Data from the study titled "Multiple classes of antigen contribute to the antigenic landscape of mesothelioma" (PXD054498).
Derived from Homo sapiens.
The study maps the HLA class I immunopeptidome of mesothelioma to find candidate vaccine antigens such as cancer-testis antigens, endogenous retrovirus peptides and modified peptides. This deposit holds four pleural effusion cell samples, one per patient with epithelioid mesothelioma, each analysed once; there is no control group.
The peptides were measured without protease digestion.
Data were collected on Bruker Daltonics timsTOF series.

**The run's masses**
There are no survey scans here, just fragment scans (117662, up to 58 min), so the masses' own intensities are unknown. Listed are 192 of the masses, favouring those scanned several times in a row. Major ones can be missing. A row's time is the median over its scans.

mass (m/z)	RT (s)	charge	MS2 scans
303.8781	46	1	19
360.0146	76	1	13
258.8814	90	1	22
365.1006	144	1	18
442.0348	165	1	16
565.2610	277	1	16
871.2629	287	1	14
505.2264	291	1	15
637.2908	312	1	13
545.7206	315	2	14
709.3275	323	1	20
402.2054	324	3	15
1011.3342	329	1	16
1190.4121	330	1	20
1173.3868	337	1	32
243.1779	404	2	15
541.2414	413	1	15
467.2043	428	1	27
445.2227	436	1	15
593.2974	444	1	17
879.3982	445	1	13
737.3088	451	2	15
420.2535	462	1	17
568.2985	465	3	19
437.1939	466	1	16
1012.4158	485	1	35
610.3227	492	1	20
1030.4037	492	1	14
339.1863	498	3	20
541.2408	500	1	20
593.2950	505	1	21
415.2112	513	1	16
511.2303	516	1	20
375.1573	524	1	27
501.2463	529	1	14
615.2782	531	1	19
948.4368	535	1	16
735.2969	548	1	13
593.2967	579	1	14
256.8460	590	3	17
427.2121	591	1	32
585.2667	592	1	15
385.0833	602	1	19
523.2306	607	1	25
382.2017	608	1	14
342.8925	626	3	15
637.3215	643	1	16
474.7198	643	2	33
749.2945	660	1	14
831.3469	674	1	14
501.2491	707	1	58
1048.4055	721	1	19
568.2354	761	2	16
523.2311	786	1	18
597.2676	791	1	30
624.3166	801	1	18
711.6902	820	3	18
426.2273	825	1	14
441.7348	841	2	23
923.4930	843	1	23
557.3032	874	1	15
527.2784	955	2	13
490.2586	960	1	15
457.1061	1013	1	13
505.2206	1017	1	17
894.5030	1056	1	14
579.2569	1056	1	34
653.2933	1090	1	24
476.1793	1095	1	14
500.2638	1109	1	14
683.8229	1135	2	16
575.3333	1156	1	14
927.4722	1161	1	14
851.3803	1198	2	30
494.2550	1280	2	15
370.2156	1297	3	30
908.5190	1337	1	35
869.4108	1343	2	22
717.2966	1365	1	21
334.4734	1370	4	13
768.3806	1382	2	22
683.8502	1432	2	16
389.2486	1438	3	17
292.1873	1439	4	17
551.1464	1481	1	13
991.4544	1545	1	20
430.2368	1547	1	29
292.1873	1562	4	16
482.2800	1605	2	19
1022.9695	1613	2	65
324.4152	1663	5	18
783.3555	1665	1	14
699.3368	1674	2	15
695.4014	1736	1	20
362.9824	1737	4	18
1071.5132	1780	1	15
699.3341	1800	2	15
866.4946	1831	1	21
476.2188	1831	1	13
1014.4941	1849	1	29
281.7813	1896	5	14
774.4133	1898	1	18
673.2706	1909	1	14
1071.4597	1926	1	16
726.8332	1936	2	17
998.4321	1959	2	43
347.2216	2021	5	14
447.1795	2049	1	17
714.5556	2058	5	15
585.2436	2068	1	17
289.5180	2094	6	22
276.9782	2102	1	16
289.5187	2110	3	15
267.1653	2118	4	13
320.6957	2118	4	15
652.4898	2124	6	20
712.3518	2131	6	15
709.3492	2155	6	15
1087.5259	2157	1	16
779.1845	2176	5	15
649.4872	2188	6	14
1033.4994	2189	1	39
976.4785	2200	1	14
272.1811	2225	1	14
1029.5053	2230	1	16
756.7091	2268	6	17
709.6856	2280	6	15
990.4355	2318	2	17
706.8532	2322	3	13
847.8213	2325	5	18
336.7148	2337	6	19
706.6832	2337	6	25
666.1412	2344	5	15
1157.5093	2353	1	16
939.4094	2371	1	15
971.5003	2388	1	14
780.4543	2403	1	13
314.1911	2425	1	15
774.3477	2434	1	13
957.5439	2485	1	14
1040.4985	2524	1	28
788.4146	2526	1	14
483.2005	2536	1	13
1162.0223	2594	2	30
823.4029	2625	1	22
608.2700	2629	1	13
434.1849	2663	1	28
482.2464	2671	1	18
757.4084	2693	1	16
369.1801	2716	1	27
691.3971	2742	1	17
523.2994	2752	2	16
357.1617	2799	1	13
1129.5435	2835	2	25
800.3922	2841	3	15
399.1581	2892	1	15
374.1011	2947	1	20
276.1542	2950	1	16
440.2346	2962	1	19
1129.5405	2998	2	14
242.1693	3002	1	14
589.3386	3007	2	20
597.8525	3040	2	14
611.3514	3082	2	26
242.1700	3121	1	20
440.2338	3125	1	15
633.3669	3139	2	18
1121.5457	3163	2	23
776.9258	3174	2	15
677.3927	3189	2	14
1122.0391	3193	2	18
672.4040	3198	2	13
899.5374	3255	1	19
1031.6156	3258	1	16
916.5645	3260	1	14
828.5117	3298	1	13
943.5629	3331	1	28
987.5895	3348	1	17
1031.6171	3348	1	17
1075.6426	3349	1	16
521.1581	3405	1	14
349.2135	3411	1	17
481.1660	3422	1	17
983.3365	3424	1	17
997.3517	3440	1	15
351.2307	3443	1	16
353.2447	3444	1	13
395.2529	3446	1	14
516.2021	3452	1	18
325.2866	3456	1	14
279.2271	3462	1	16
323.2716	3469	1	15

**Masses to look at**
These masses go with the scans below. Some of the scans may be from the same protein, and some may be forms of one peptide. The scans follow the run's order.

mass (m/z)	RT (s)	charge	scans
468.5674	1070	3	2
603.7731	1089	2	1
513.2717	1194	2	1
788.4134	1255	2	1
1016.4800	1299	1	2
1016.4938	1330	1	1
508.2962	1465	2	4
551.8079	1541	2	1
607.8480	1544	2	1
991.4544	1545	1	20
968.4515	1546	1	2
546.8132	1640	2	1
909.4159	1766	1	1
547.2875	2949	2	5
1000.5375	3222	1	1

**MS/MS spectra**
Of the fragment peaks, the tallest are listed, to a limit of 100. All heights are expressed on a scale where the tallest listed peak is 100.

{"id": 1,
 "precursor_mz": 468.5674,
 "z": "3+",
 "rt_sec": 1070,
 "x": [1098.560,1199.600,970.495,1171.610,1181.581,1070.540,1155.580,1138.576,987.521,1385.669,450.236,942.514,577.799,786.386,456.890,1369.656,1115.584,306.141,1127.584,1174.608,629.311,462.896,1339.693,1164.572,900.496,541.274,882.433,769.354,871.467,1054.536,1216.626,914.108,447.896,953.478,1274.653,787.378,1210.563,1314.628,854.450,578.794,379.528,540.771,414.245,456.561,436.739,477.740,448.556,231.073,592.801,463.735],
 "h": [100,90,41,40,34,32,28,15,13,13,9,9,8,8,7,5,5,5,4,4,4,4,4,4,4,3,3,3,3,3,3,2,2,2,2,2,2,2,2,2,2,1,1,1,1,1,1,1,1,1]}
Top candidate: RTRNEELAQTW
Confidence: high
Source protein: Nuclear protein localization protein 4 homolog (NPLOC4, Q8TAT6)
Fragment ions: b9+ 1098.560, b10+ 1199.600, b8+ 970.495, a10+ 1171.610, b10-H2O+ 1181.581, b7++ 450.236, a8+ 942.514, b6+ 786.386, y2+ 306.141, prec-NH3+++ 462.896, b9-NH3++ 541.274, b7-NH3+ 882.433, b6-NH3+ 769.354, b8-NH3+ 953.478, b6+ M+1 787.378, b9-H2O++ 540.771, b3+ 414.245

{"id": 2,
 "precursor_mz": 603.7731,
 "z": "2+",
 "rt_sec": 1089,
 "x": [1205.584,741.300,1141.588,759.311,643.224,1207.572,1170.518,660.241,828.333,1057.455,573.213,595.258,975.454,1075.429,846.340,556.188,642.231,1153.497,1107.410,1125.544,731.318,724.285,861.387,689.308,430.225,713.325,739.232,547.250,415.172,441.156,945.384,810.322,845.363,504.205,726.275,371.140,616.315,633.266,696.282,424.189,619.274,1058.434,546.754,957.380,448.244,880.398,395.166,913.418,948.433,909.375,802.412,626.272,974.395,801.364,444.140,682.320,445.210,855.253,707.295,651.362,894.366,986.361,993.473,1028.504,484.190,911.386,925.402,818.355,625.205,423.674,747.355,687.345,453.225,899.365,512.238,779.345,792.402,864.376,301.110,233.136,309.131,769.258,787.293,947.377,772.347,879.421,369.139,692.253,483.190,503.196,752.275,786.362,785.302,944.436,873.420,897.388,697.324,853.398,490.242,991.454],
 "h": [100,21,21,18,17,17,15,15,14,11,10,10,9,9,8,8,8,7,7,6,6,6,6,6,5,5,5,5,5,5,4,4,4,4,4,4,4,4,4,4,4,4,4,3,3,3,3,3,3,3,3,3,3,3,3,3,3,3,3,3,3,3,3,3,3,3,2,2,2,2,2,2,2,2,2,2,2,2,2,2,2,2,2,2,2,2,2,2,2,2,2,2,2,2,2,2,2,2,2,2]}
Top candidate: QEEADSVSQTL
Confidence: fairly high
Source protein: Envoplakin (EVPL, Q92817)
Fragment ions: b7-H2O+ 741.300, b7+ 759.311, b6-NH3+ 643.224, b6+ 660.241, b8-H2O+ 828.333, b5+ 573.213, prec-NH3++ 595.258, b10+ 1075.429, b8+ 846.340, b5-NH3+ 556.188, b6-H2O+ 642.231, a7+ 731.318, y4-H2O+ 430.225, b4-NH3+ 441.156, y6-H2O+ 616.315, b10-NH3+ 1058.434, b9-NH3+ 957.380, y4+ 448.244, b9+ 974.395, a8+ 818.355, b3-H2O+ 369.139

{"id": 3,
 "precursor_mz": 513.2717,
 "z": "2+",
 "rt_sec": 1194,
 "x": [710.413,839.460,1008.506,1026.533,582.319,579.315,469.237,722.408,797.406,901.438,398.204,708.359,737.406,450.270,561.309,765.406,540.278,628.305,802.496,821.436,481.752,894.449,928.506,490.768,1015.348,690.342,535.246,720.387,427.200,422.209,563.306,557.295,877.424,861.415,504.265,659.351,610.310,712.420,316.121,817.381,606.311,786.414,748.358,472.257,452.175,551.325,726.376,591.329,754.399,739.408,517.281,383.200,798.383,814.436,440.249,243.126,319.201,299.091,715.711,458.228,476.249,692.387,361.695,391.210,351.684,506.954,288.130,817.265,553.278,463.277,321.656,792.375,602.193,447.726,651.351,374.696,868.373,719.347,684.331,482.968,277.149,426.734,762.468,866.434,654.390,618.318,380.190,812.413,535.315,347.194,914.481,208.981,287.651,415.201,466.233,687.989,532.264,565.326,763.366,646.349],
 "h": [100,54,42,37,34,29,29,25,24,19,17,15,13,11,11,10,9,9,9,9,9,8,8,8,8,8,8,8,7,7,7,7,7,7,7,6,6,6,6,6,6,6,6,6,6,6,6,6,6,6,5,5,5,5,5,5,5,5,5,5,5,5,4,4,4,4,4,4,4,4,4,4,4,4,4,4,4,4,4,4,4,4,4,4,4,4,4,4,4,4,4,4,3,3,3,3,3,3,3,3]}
Top candidate: WEKIAHEL
Confidence: high
Source protein: DnaJ homolog subfamily C member 1 (DNAJC1, Q96KC8)
Fragment ions: y6+ 710.413, y7+ 839.460, y5+ 582.319, y4+ 469.237, y3+ 398.204, a6+ 737.406, b6+ 765.406, b4-NH3+ 540.278, y7-H2O+ 821.436, b7+ 894.449, b3-NH3+ 427.200, b4+ 557.295, b7-NH3+ 877.424, prec-H2O++ 504.265, b5-H2O+ 610.310, b2+ 316.121, b6-NH3+ 748.358, b6++ 383.200, y2-H2O+ 243.126, y6-H2O+ 692.387, a2+ 288.130, b7++ 447.726, b6-NH3++ 374.696, a7+ 866.434, y3-H2O+ 380.190, y6-NH3++ 347.194

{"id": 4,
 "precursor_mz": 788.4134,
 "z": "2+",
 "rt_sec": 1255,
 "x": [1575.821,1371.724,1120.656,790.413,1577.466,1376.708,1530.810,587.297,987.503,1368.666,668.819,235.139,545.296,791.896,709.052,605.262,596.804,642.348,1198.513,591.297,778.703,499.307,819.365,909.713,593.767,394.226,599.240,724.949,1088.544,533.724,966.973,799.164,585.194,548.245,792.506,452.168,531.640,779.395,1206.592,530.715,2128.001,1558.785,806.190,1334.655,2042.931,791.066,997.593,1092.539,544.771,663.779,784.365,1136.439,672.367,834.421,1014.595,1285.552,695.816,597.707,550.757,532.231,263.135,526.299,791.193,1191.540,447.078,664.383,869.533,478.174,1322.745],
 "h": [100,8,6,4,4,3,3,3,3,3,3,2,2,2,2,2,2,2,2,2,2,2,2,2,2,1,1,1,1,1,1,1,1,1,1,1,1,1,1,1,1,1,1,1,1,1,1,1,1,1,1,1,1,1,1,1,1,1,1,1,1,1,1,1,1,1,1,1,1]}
Top candidate: no confident match

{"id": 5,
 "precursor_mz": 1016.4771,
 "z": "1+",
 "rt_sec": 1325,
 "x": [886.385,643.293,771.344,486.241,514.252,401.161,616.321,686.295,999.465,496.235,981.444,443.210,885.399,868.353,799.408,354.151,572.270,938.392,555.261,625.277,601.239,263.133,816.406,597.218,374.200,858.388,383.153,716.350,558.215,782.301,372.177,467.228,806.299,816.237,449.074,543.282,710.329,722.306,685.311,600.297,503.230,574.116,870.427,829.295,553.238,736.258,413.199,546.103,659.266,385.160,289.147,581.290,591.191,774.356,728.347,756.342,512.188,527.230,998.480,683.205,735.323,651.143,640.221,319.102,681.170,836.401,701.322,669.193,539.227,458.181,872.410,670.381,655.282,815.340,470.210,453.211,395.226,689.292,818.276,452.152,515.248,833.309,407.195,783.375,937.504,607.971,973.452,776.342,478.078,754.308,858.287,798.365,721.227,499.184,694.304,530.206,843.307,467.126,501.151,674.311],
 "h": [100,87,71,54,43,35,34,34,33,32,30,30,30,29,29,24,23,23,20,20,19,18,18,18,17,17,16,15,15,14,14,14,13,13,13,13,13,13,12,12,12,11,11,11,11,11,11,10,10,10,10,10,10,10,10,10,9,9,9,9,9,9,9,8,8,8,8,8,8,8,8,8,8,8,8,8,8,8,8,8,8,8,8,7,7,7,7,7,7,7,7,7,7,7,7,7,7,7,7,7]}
Top candidate: AEAELEQNL
Confidence: fairly high
Source protein: Bifunctional epoxide hydrolase 2 (EPHX2, P34913)
Fragment ions: b6+ 643.293, b7+ 771.344, b5+ 514.252, b4+ 401.161, y5+ 616.321, prec-NH3+ 999.465, b5-H2O+ 496.235, internal EAEL 443.210, b8+ 885.399, b8-NH3+ 868.353, b6-H2O+ 625.277, y7+ 816.406, y3+ 374.200, b4-H2O+ 383.153, internal ELE 372.177, y4+ 503.230, y6-NH3+ 728.347, prec-H2O+ 998.480, b5+ M+1 515.248, b7-NH3+ 754.308, y7-H2O+ 798.365

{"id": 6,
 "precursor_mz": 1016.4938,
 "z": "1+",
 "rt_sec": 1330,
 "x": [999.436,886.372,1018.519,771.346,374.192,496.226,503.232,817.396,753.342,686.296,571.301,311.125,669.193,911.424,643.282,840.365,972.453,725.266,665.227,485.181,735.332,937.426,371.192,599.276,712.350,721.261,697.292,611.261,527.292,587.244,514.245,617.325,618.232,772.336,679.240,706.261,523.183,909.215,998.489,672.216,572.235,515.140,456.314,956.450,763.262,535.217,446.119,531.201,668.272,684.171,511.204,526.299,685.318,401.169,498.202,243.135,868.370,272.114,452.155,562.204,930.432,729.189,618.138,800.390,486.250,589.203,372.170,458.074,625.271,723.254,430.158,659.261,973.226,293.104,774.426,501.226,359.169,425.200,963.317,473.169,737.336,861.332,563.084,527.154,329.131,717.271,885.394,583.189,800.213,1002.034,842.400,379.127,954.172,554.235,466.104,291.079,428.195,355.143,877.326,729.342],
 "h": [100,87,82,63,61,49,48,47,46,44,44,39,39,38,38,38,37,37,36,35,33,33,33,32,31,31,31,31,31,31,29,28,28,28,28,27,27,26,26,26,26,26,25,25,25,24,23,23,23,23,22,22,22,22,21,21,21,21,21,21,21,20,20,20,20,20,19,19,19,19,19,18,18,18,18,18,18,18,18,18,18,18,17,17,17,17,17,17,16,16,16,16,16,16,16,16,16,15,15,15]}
Same precursor as scan 5 and at about the same time. The peaks in common include scan 5's b4+, b5+, b6+, b7+, b8+, y3+ and y4+.
Top candidate: AEAELEQNL
Confidence: fairly high
Source protein: Bifunctional epoxide hydrolase 2 (EPHX2, P34913)
Fragment ions: prec-NH3+ 999.436, b7+ 771.346, y3+ 374.192, b5-H2O+ 496.226, y4+ 503.232, b7-H2O+ 753.342, b6+ 643.282, internal LEQ 371.192, y5-NH3+ 599.276, b5+ 514.245, prec-H2O+ 998.489, b4+ 401.169, b8-NH3+ 868.370, b3+ 272.114, a5+ 486.250, internal ELE 372.170, b6-H2O+ 625.271, b8+ 885.394

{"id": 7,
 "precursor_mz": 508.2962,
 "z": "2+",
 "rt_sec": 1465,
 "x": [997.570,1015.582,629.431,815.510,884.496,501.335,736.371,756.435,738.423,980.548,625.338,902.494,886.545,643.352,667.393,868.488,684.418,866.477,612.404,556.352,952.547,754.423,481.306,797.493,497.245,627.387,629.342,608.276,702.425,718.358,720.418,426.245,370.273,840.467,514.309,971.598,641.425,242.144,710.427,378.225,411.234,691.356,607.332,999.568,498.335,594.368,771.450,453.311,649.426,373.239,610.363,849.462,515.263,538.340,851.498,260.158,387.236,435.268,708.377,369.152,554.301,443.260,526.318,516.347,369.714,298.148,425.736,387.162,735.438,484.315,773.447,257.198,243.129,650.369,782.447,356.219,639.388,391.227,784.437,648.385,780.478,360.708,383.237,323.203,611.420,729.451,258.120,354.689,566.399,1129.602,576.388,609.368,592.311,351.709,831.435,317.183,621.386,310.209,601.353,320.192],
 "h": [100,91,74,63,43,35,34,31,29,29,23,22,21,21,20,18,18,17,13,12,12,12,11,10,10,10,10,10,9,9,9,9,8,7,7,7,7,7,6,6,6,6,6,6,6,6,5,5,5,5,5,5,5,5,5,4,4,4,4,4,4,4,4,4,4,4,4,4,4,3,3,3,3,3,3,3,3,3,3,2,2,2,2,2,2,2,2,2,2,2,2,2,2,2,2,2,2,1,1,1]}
Top candidate: EAWKKIQL
Confidence: high
Source protein: Endoplasmic reticulum-Golgi intermediate compartment protein 1 (ERGIC1, Q969X5)
Fragment ions: prec+ 1015.582, y5+ 629.431, y6+ 815.510, b7+ 884.496, y4+ 501.335, b6+ 756.435, b6-H2O+ 738.423, b5-H2O+ 625.338, y7+ 886.545, b5+ 643.352, b7-H2O+ 866.477, y5-NH3+ 612.404, internal WKKI 556.352, b4-H2O+ 497.245, internal KKI 370.273, internal AWKK 514.309, y2-H2O+ 242.144, internal KKIQ 498.335, y3+ 373.239, b4+ 515.263, y2+ 260.158, y7-NH3++ 435.268, b3-H2O+ 369.152, b6-H2O++ 369.714, b3+ 387.162, y4-NH3+ 484.315, y2-NH3+ 243.129, y3-NH3+ 356.219

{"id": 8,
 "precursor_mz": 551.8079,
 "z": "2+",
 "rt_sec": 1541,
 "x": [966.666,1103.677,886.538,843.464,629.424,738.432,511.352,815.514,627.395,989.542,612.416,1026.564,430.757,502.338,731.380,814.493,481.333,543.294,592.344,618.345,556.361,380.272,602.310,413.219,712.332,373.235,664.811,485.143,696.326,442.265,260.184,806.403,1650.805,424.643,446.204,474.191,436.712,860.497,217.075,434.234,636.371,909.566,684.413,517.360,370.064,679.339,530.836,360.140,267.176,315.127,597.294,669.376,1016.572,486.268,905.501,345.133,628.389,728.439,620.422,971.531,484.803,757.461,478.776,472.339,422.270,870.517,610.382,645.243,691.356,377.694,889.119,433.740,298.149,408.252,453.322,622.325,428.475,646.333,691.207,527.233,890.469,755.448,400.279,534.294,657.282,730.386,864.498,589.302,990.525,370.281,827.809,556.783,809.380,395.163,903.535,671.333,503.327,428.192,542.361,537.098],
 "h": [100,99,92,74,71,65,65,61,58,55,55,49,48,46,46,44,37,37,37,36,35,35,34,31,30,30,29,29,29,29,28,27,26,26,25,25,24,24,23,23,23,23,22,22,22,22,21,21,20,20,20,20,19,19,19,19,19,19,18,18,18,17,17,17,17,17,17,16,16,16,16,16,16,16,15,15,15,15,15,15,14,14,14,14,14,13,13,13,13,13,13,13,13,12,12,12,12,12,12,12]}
Compared with scan 7, this peptide measures about 87.02 Da heavier. The peaks in common include that scan's y3+, y5+, y6+ and y7+. Shifted by that mass: scan 7's b3+ to 474.191 (b4+ here), b5+ to 730.386 (b6+ here), b6+ to 843.464 (b7+ here), b7+ to 971.531 (b8+ here).
Top candidate: SEAWKKIQL
Confidence: high
Source protein: Endoplasmic reticulum-Golgi intermediate compartment protein 1 (ERGIC1, Q969X5)
Fragment ions: y7+ 886.538, b7+ 843.464, y5+ 629.424, y6+ 815.514, y5-NH3+ 612.416, prec-NH3++ 543.294, internal WKKI 556.361, b5+ 602.310, b7-H2O++ 413.219, y3+ 373.235, a4+ 446.204, b4+ 474.191, b2+ 217.075, b8++ 486.268, b8+ 971.531, y6++ 408.252, b6+ 730.386, internal KKI 370.281

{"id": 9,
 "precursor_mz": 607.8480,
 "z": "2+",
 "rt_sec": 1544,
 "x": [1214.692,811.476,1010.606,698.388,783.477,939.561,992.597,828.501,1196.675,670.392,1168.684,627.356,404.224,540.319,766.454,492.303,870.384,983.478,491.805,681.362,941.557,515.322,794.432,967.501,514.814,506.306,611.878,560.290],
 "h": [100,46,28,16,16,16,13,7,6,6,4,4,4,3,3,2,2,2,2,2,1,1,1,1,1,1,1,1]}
Top candidate: RALQASALKAW
Confidence: high
Source protein: Fructose-bisphosphate aldolase A (ALDOA, P04075)
Fragment ions: prec+ 1214.692, b8+ 811.476, b10+ 1010.606, b7+ 698.388, a8+ 783.477, b9+ 939.561, b10-H2O+ 992.597, a7+ 670.392, b6+ 627.356, y3+ 404.224, b5+ 540.319, b7-NH3+ 681.362, b8-NH3+ 794.432

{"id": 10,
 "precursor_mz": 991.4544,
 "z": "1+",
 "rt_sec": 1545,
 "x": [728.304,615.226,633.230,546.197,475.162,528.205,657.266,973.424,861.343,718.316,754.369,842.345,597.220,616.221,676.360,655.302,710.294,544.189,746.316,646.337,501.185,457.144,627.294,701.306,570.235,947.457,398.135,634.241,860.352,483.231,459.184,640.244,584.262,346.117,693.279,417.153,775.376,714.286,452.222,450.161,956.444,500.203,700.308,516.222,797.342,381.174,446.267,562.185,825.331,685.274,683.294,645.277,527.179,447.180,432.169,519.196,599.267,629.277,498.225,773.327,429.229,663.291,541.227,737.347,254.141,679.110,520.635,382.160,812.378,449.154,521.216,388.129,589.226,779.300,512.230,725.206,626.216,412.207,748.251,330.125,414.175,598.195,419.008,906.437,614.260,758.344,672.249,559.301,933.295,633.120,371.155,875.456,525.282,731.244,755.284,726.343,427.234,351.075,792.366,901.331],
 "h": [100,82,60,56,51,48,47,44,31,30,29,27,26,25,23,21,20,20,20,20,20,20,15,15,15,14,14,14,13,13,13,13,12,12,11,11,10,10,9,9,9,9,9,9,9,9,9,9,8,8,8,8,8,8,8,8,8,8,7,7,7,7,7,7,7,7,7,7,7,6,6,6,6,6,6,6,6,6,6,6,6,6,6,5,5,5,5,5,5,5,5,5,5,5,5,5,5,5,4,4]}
Top candidate: SEEEASINL
Confidence: high
Source protein: Fructose-bisphosphate aldolase A (ALDOA, P04075)
Fragment ions: b7-H2O+ 728.304, b6-H2O+ 615.226, b6+ 633.230, b5+ 546.197, b4+ 475.162, prec-H2O+ 973.424, a7+ 718.316, b8-H2O+ 842.345, b6-H2O+ M+1 616.221, b7+ 746.316, y6+ 646.337, b4-H2O+ 457.144, b6+ M+1 634.241, b8+ 860.352, b3+ 346.117, internal EEAS 417.153, y7+ 775.376, y4-NH3+ 429.229, internal EEE 388.129, internal EEA 330.125, y7-NH3+ 758.344

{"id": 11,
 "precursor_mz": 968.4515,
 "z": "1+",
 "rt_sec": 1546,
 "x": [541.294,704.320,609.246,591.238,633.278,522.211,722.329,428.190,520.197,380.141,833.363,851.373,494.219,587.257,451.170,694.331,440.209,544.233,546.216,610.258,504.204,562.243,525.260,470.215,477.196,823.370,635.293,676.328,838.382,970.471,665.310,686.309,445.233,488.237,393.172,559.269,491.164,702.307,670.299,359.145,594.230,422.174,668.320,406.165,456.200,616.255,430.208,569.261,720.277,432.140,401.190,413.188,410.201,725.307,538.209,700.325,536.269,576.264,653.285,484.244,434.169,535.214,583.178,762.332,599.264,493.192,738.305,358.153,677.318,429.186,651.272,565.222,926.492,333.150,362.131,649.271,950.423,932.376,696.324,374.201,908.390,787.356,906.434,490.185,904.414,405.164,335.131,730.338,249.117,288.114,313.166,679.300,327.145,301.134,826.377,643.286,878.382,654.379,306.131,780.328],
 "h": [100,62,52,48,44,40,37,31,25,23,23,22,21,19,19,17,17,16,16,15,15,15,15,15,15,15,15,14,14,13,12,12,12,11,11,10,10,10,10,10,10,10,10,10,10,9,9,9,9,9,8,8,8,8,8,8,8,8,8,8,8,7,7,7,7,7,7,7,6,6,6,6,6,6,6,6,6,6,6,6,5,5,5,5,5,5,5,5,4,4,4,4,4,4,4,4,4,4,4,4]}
Top candidate: YTDAASLEV
Confidence: high
Source protein: Zinc finger protein 384 (ZNF384, Q8TF68)
Fragment ions: y7+ 704.320, b6+ 609.246, b6-H2O+ 591.238, b5+ 522.211, b7+ 722.329, b3+ 380.141, b8-H2O+ 833.363, b8+ 851.373, a5+ 494.219, b4+ 451.170, a7+ 694.331, b6+ M+1 610.258, b5-H2O+ 504.204, a8+ 823.370, y7-H2O+ 686.309, prec-H2O+ 950.423, y8-H2O+ 787.356, internal TDA 288.114

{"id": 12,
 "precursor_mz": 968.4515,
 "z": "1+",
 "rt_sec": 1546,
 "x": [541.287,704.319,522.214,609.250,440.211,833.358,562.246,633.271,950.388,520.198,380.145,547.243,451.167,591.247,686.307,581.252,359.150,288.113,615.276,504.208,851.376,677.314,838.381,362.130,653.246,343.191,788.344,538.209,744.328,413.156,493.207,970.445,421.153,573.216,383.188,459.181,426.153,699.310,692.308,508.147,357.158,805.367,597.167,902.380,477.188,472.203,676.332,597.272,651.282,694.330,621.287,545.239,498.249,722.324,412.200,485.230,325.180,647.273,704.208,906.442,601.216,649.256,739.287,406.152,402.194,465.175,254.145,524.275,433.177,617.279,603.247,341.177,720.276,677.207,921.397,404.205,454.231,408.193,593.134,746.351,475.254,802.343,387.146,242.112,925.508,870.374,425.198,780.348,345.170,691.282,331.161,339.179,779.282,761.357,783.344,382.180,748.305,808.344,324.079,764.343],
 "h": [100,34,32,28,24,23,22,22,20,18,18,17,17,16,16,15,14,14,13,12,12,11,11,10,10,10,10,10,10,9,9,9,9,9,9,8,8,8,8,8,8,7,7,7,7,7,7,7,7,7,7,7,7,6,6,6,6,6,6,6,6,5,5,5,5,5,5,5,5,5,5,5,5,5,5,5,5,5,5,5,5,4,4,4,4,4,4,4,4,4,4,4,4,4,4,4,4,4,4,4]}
Same precursor as scan 11 and at about the same time. The peaks in common include that scan's b3+, b4+, b5+, b6+, b7+, b8+ and y7+.
Top candidate: YTDAASLEV
Confidence: high
Source protein: Zinc finger protein 384 (ZNF384, Q8TF68)
Fragment ions: y7+ 704.319, b5+ 522.214, b6+ 609.250, b8-H2O+ 833.358, b3+ 380.145, b4+ 451.167, b6-H2O+ 591.247, y7-H2O+ 686.307, a6+ 581.252, internal TDAA 359.150, internal TDA 288.113, b5-H2O+ 504.208, b8+ 851.376, internal AASL 343.191, y8+ 805.367, a7+ 694.330, b7+ 722.324, b4-H2O+ 433.177

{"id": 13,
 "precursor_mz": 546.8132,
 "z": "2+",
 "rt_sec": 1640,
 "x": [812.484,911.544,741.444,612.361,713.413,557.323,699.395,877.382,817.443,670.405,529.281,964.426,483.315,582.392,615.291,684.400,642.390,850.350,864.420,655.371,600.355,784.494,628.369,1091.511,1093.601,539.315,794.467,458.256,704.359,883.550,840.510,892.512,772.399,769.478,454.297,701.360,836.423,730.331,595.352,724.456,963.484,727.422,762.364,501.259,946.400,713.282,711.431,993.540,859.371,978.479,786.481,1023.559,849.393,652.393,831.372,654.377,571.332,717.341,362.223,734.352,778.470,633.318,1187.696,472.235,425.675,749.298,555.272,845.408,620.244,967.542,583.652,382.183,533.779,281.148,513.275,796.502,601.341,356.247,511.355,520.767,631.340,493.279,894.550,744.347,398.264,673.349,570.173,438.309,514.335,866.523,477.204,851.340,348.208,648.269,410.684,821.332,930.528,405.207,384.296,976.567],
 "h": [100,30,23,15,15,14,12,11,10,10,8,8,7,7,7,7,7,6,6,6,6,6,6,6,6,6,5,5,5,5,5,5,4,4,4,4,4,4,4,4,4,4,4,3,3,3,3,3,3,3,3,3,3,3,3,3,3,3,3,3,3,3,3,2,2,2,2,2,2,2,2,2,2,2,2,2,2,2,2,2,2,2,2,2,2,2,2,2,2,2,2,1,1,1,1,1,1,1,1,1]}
Top candidate: VTEKVLAAVY
Confidence: high
Source protein: Fructose-bisphosphate aldolase A (ALDOA, P04075) (or a close relative)
Fragment ions: b8+ 812.484, b9+ 911.544, b7+ 741.444, b5+ 557.323, b6+ 670.405, a8+ 784.494, b5-H2O+ 539.315, b8-H2O+ 794.467, b4+ 458.256, a9+ 883.550, y8+ 892.512, y9+ 993.540, b6-H2O+ 652.393, b7-H2O++ 362.223, y2+ 281.148, y4-H2O+ 405.207
Likely also present: TEDHVMHLL, 2+, precursor 547.76. Ions: y4+ 513.275, b6+ 713.282, b7+ 850.350, y7+ 864.420

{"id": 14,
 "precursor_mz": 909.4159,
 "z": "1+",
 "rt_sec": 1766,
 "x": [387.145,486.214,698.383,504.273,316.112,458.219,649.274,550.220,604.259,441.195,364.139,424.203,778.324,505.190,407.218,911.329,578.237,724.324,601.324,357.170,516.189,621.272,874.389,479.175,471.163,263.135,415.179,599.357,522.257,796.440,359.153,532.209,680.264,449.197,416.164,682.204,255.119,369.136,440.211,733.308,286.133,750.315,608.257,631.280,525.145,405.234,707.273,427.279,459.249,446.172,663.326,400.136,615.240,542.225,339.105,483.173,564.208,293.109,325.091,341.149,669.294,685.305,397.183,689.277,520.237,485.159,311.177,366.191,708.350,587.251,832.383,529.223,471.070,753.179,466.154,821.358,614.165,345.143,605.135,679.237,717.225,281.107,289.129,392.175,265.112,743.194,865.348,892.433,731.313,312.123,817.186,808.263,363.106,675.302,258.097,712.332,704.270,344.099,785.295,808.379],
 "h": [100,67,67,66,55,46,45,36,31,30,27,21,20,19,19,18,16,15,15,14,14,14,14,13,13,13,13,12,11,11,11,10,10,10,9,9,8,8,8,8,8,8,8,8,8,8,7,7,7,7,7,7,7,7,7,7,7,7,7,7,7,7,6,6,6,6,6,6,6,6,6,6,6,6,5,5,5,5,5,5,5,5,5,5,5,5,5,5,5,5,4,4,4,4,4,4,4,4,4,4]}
Top candidate: AEDAVYEL
Confidence: fairly high
Source protein: Envoplakin (EVPL, Q92817)
Fragment ions: b4+ 387.145, b5+ 486.214, b3+ 316.112, a5+ 458.219, b6+ 649.274, y3+ 424.203, b7+ 778.324, a6+ 621.272, internal EDAV 415.179, a4+ 359.153, internal DAVY 449.197, b4-H2O+ 369.136, internal DAV 286.133, a7+ 750.315, internal VYE 392.175

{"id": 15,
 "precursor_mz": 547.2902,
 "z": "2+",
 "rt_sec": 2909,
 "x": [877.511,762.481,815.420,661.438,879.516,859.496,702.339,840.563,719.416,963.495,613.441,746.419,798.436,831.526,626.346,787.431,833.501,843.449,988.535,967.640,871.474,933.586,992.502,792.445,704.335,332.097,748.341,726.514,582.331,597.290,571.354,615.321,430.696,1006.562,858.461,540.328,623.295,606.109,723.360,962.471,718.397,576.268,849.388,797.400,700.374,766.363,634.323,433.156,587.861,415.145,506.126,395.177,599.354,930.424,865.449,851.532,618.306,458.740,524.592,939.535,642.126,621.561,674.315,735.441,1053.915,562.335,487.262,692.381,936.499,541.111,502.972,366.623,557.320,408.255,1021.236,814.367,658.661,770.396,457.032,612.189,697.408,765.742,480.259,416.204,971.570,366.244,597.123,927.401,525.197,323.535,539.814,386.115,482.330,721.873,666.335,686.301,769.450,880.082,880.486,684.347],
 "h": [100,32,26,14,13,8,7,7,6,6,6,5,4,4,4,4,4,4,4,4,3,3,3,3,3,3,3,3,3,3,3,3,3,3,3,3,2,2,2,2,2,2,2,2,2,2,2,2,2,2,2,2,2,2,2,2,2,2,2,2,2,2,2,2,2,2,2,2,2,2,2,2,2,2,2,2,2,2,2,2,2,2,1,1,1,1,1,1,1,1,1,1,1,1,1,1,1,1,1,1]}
Top candidate: SEDTIRLFL
Confidence: high
Source protein: Serine/threonine-protein kinase ULK1 (ULK1, O75385)
Fragment ions: y7+ 877.511, y6+ 762.481, b7+ 815.420, y5+ 661.438, y7-H2O+ 859.496, b6+ 702.339, a7+ 787.431, y8-H2O+ 988.535, y8+ 1006.562, b8+ 962.471, b7-H2O+ 797.400, b4+ 433.156, b4-H2O+ 415.145

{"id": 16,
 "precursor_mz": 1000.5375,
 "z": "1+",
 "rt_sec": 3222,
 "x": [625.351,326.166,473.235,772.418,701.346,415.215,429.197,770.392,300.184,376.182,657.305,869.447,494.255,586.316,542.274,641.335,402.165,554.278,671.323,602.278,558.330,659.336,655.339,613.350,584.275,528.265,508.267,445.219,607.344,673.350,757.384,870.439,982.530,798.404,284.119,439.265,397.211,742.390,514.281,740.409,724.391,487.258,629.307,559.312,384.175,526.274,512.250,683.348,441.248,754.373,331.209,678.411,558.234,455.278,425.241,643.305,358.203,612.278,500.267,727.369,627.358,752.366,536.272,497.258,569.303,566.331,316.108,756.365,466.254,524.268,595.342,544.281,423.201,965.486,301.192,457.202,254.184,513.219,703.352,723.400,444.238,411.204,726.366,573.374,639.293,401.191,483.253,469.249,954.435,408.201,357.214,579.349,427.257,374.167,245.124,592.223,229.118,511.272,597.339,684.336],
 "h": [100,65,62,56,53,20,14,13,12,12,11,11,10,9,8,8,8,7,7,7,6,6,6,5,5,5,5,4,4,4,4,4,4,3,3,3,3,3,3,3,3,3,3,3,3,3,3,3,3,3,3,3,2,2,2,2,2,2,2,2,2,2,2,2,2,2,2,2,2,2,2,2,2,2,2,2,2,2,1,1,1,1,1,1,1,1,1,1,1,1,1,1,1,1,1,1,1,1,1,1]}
Top candidate: VEFPLDPAL
Confidence: high
Source protein: Pre-mRNA-splicing factor ATP-dependent RNA helicase PRP16 (DHX38, Q92620)
Fragment ions: y6+ 625.351, internal PLD 326.166, b4+ 473.235, y7+ 772.418, b6+ 701.346, y4+ 415.215, a7+ 770.392, y3+ 300.184, b3+ 376.182, b8+ 869.447, internal PLDPA 494.255, b5+ 586.316, a5+ 558.330, y6-H2O+ 607.344, a6+ 673.350, b8+ M+1 870.439, prec-H2O+ 982.530, b7+ 798.404, internal DPA 284.119, y4-H2O+ 397.211, internal EFPL 487.258, b6-H2O+ 683.348, y3+ M+1 301.192, internal EFP 374.167, internal FP 245.124, b2+ 229.118

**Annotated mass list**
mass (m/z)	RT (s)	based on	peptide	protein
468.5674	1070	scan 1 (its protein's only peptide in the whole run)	RTRNEELAQTW	NPLOC4 (rests on one peptide)
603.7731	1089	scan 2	QEEADSVSQTL	EVPL
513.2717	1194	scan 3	WEKIAHEL	DNAJC1
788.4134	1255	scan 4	no label	-
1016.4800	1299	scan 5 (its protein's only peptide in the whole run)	AEAELEQNL	EPHX2 (rests on one peptide)
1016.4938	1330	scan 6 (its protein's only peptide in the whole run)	AEAELEQNL	EPHX2 (rests on one peptide)
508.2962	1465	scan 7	EAWKKIQL	ERGIC1
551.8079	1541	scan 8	SEAWKKIQL	ERGIC1
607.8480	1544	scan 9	RALQASALKAW	ALDOA
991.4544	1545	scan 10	SEEEASINL	ALDOA
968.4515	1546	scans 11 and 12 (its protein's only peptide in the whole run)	YTDAASLEV	ZNF384 (rests on one peptide)
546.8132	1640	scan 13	VTEKVLAAVY	ALDOA (or a close relative)
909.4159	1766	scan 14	AEDAVYEL	EVPL
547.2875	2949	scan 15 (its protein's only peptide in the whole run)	SEDTIRLFL	ULK1 (rests on one peptide)
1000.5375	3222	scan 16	VEFPLDPAL	DHX38

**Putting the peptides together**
- Scans 2 and 14: 2 peptides of Envoplakin (EVPL, Q92817). These scans cover residues 339-349 and 1347-1354 of its 2033 residues.
- Scans 7 and 8: 2 peptides of Endoplasmic reticulum-Golgi intermediate compartment protein 1 (ERGIC1, Q969X5). These scans cover residues 278-286 of its 290 residues.
- Scans 9, 10 and 13: 3 peptides of Fructose-bisphosphate aldolase A (ALDOA, P04075). These scans cover residues 205-214, 276-284 and 304-314 of its 364 residues. 1 of the peptides could also come from a close relative.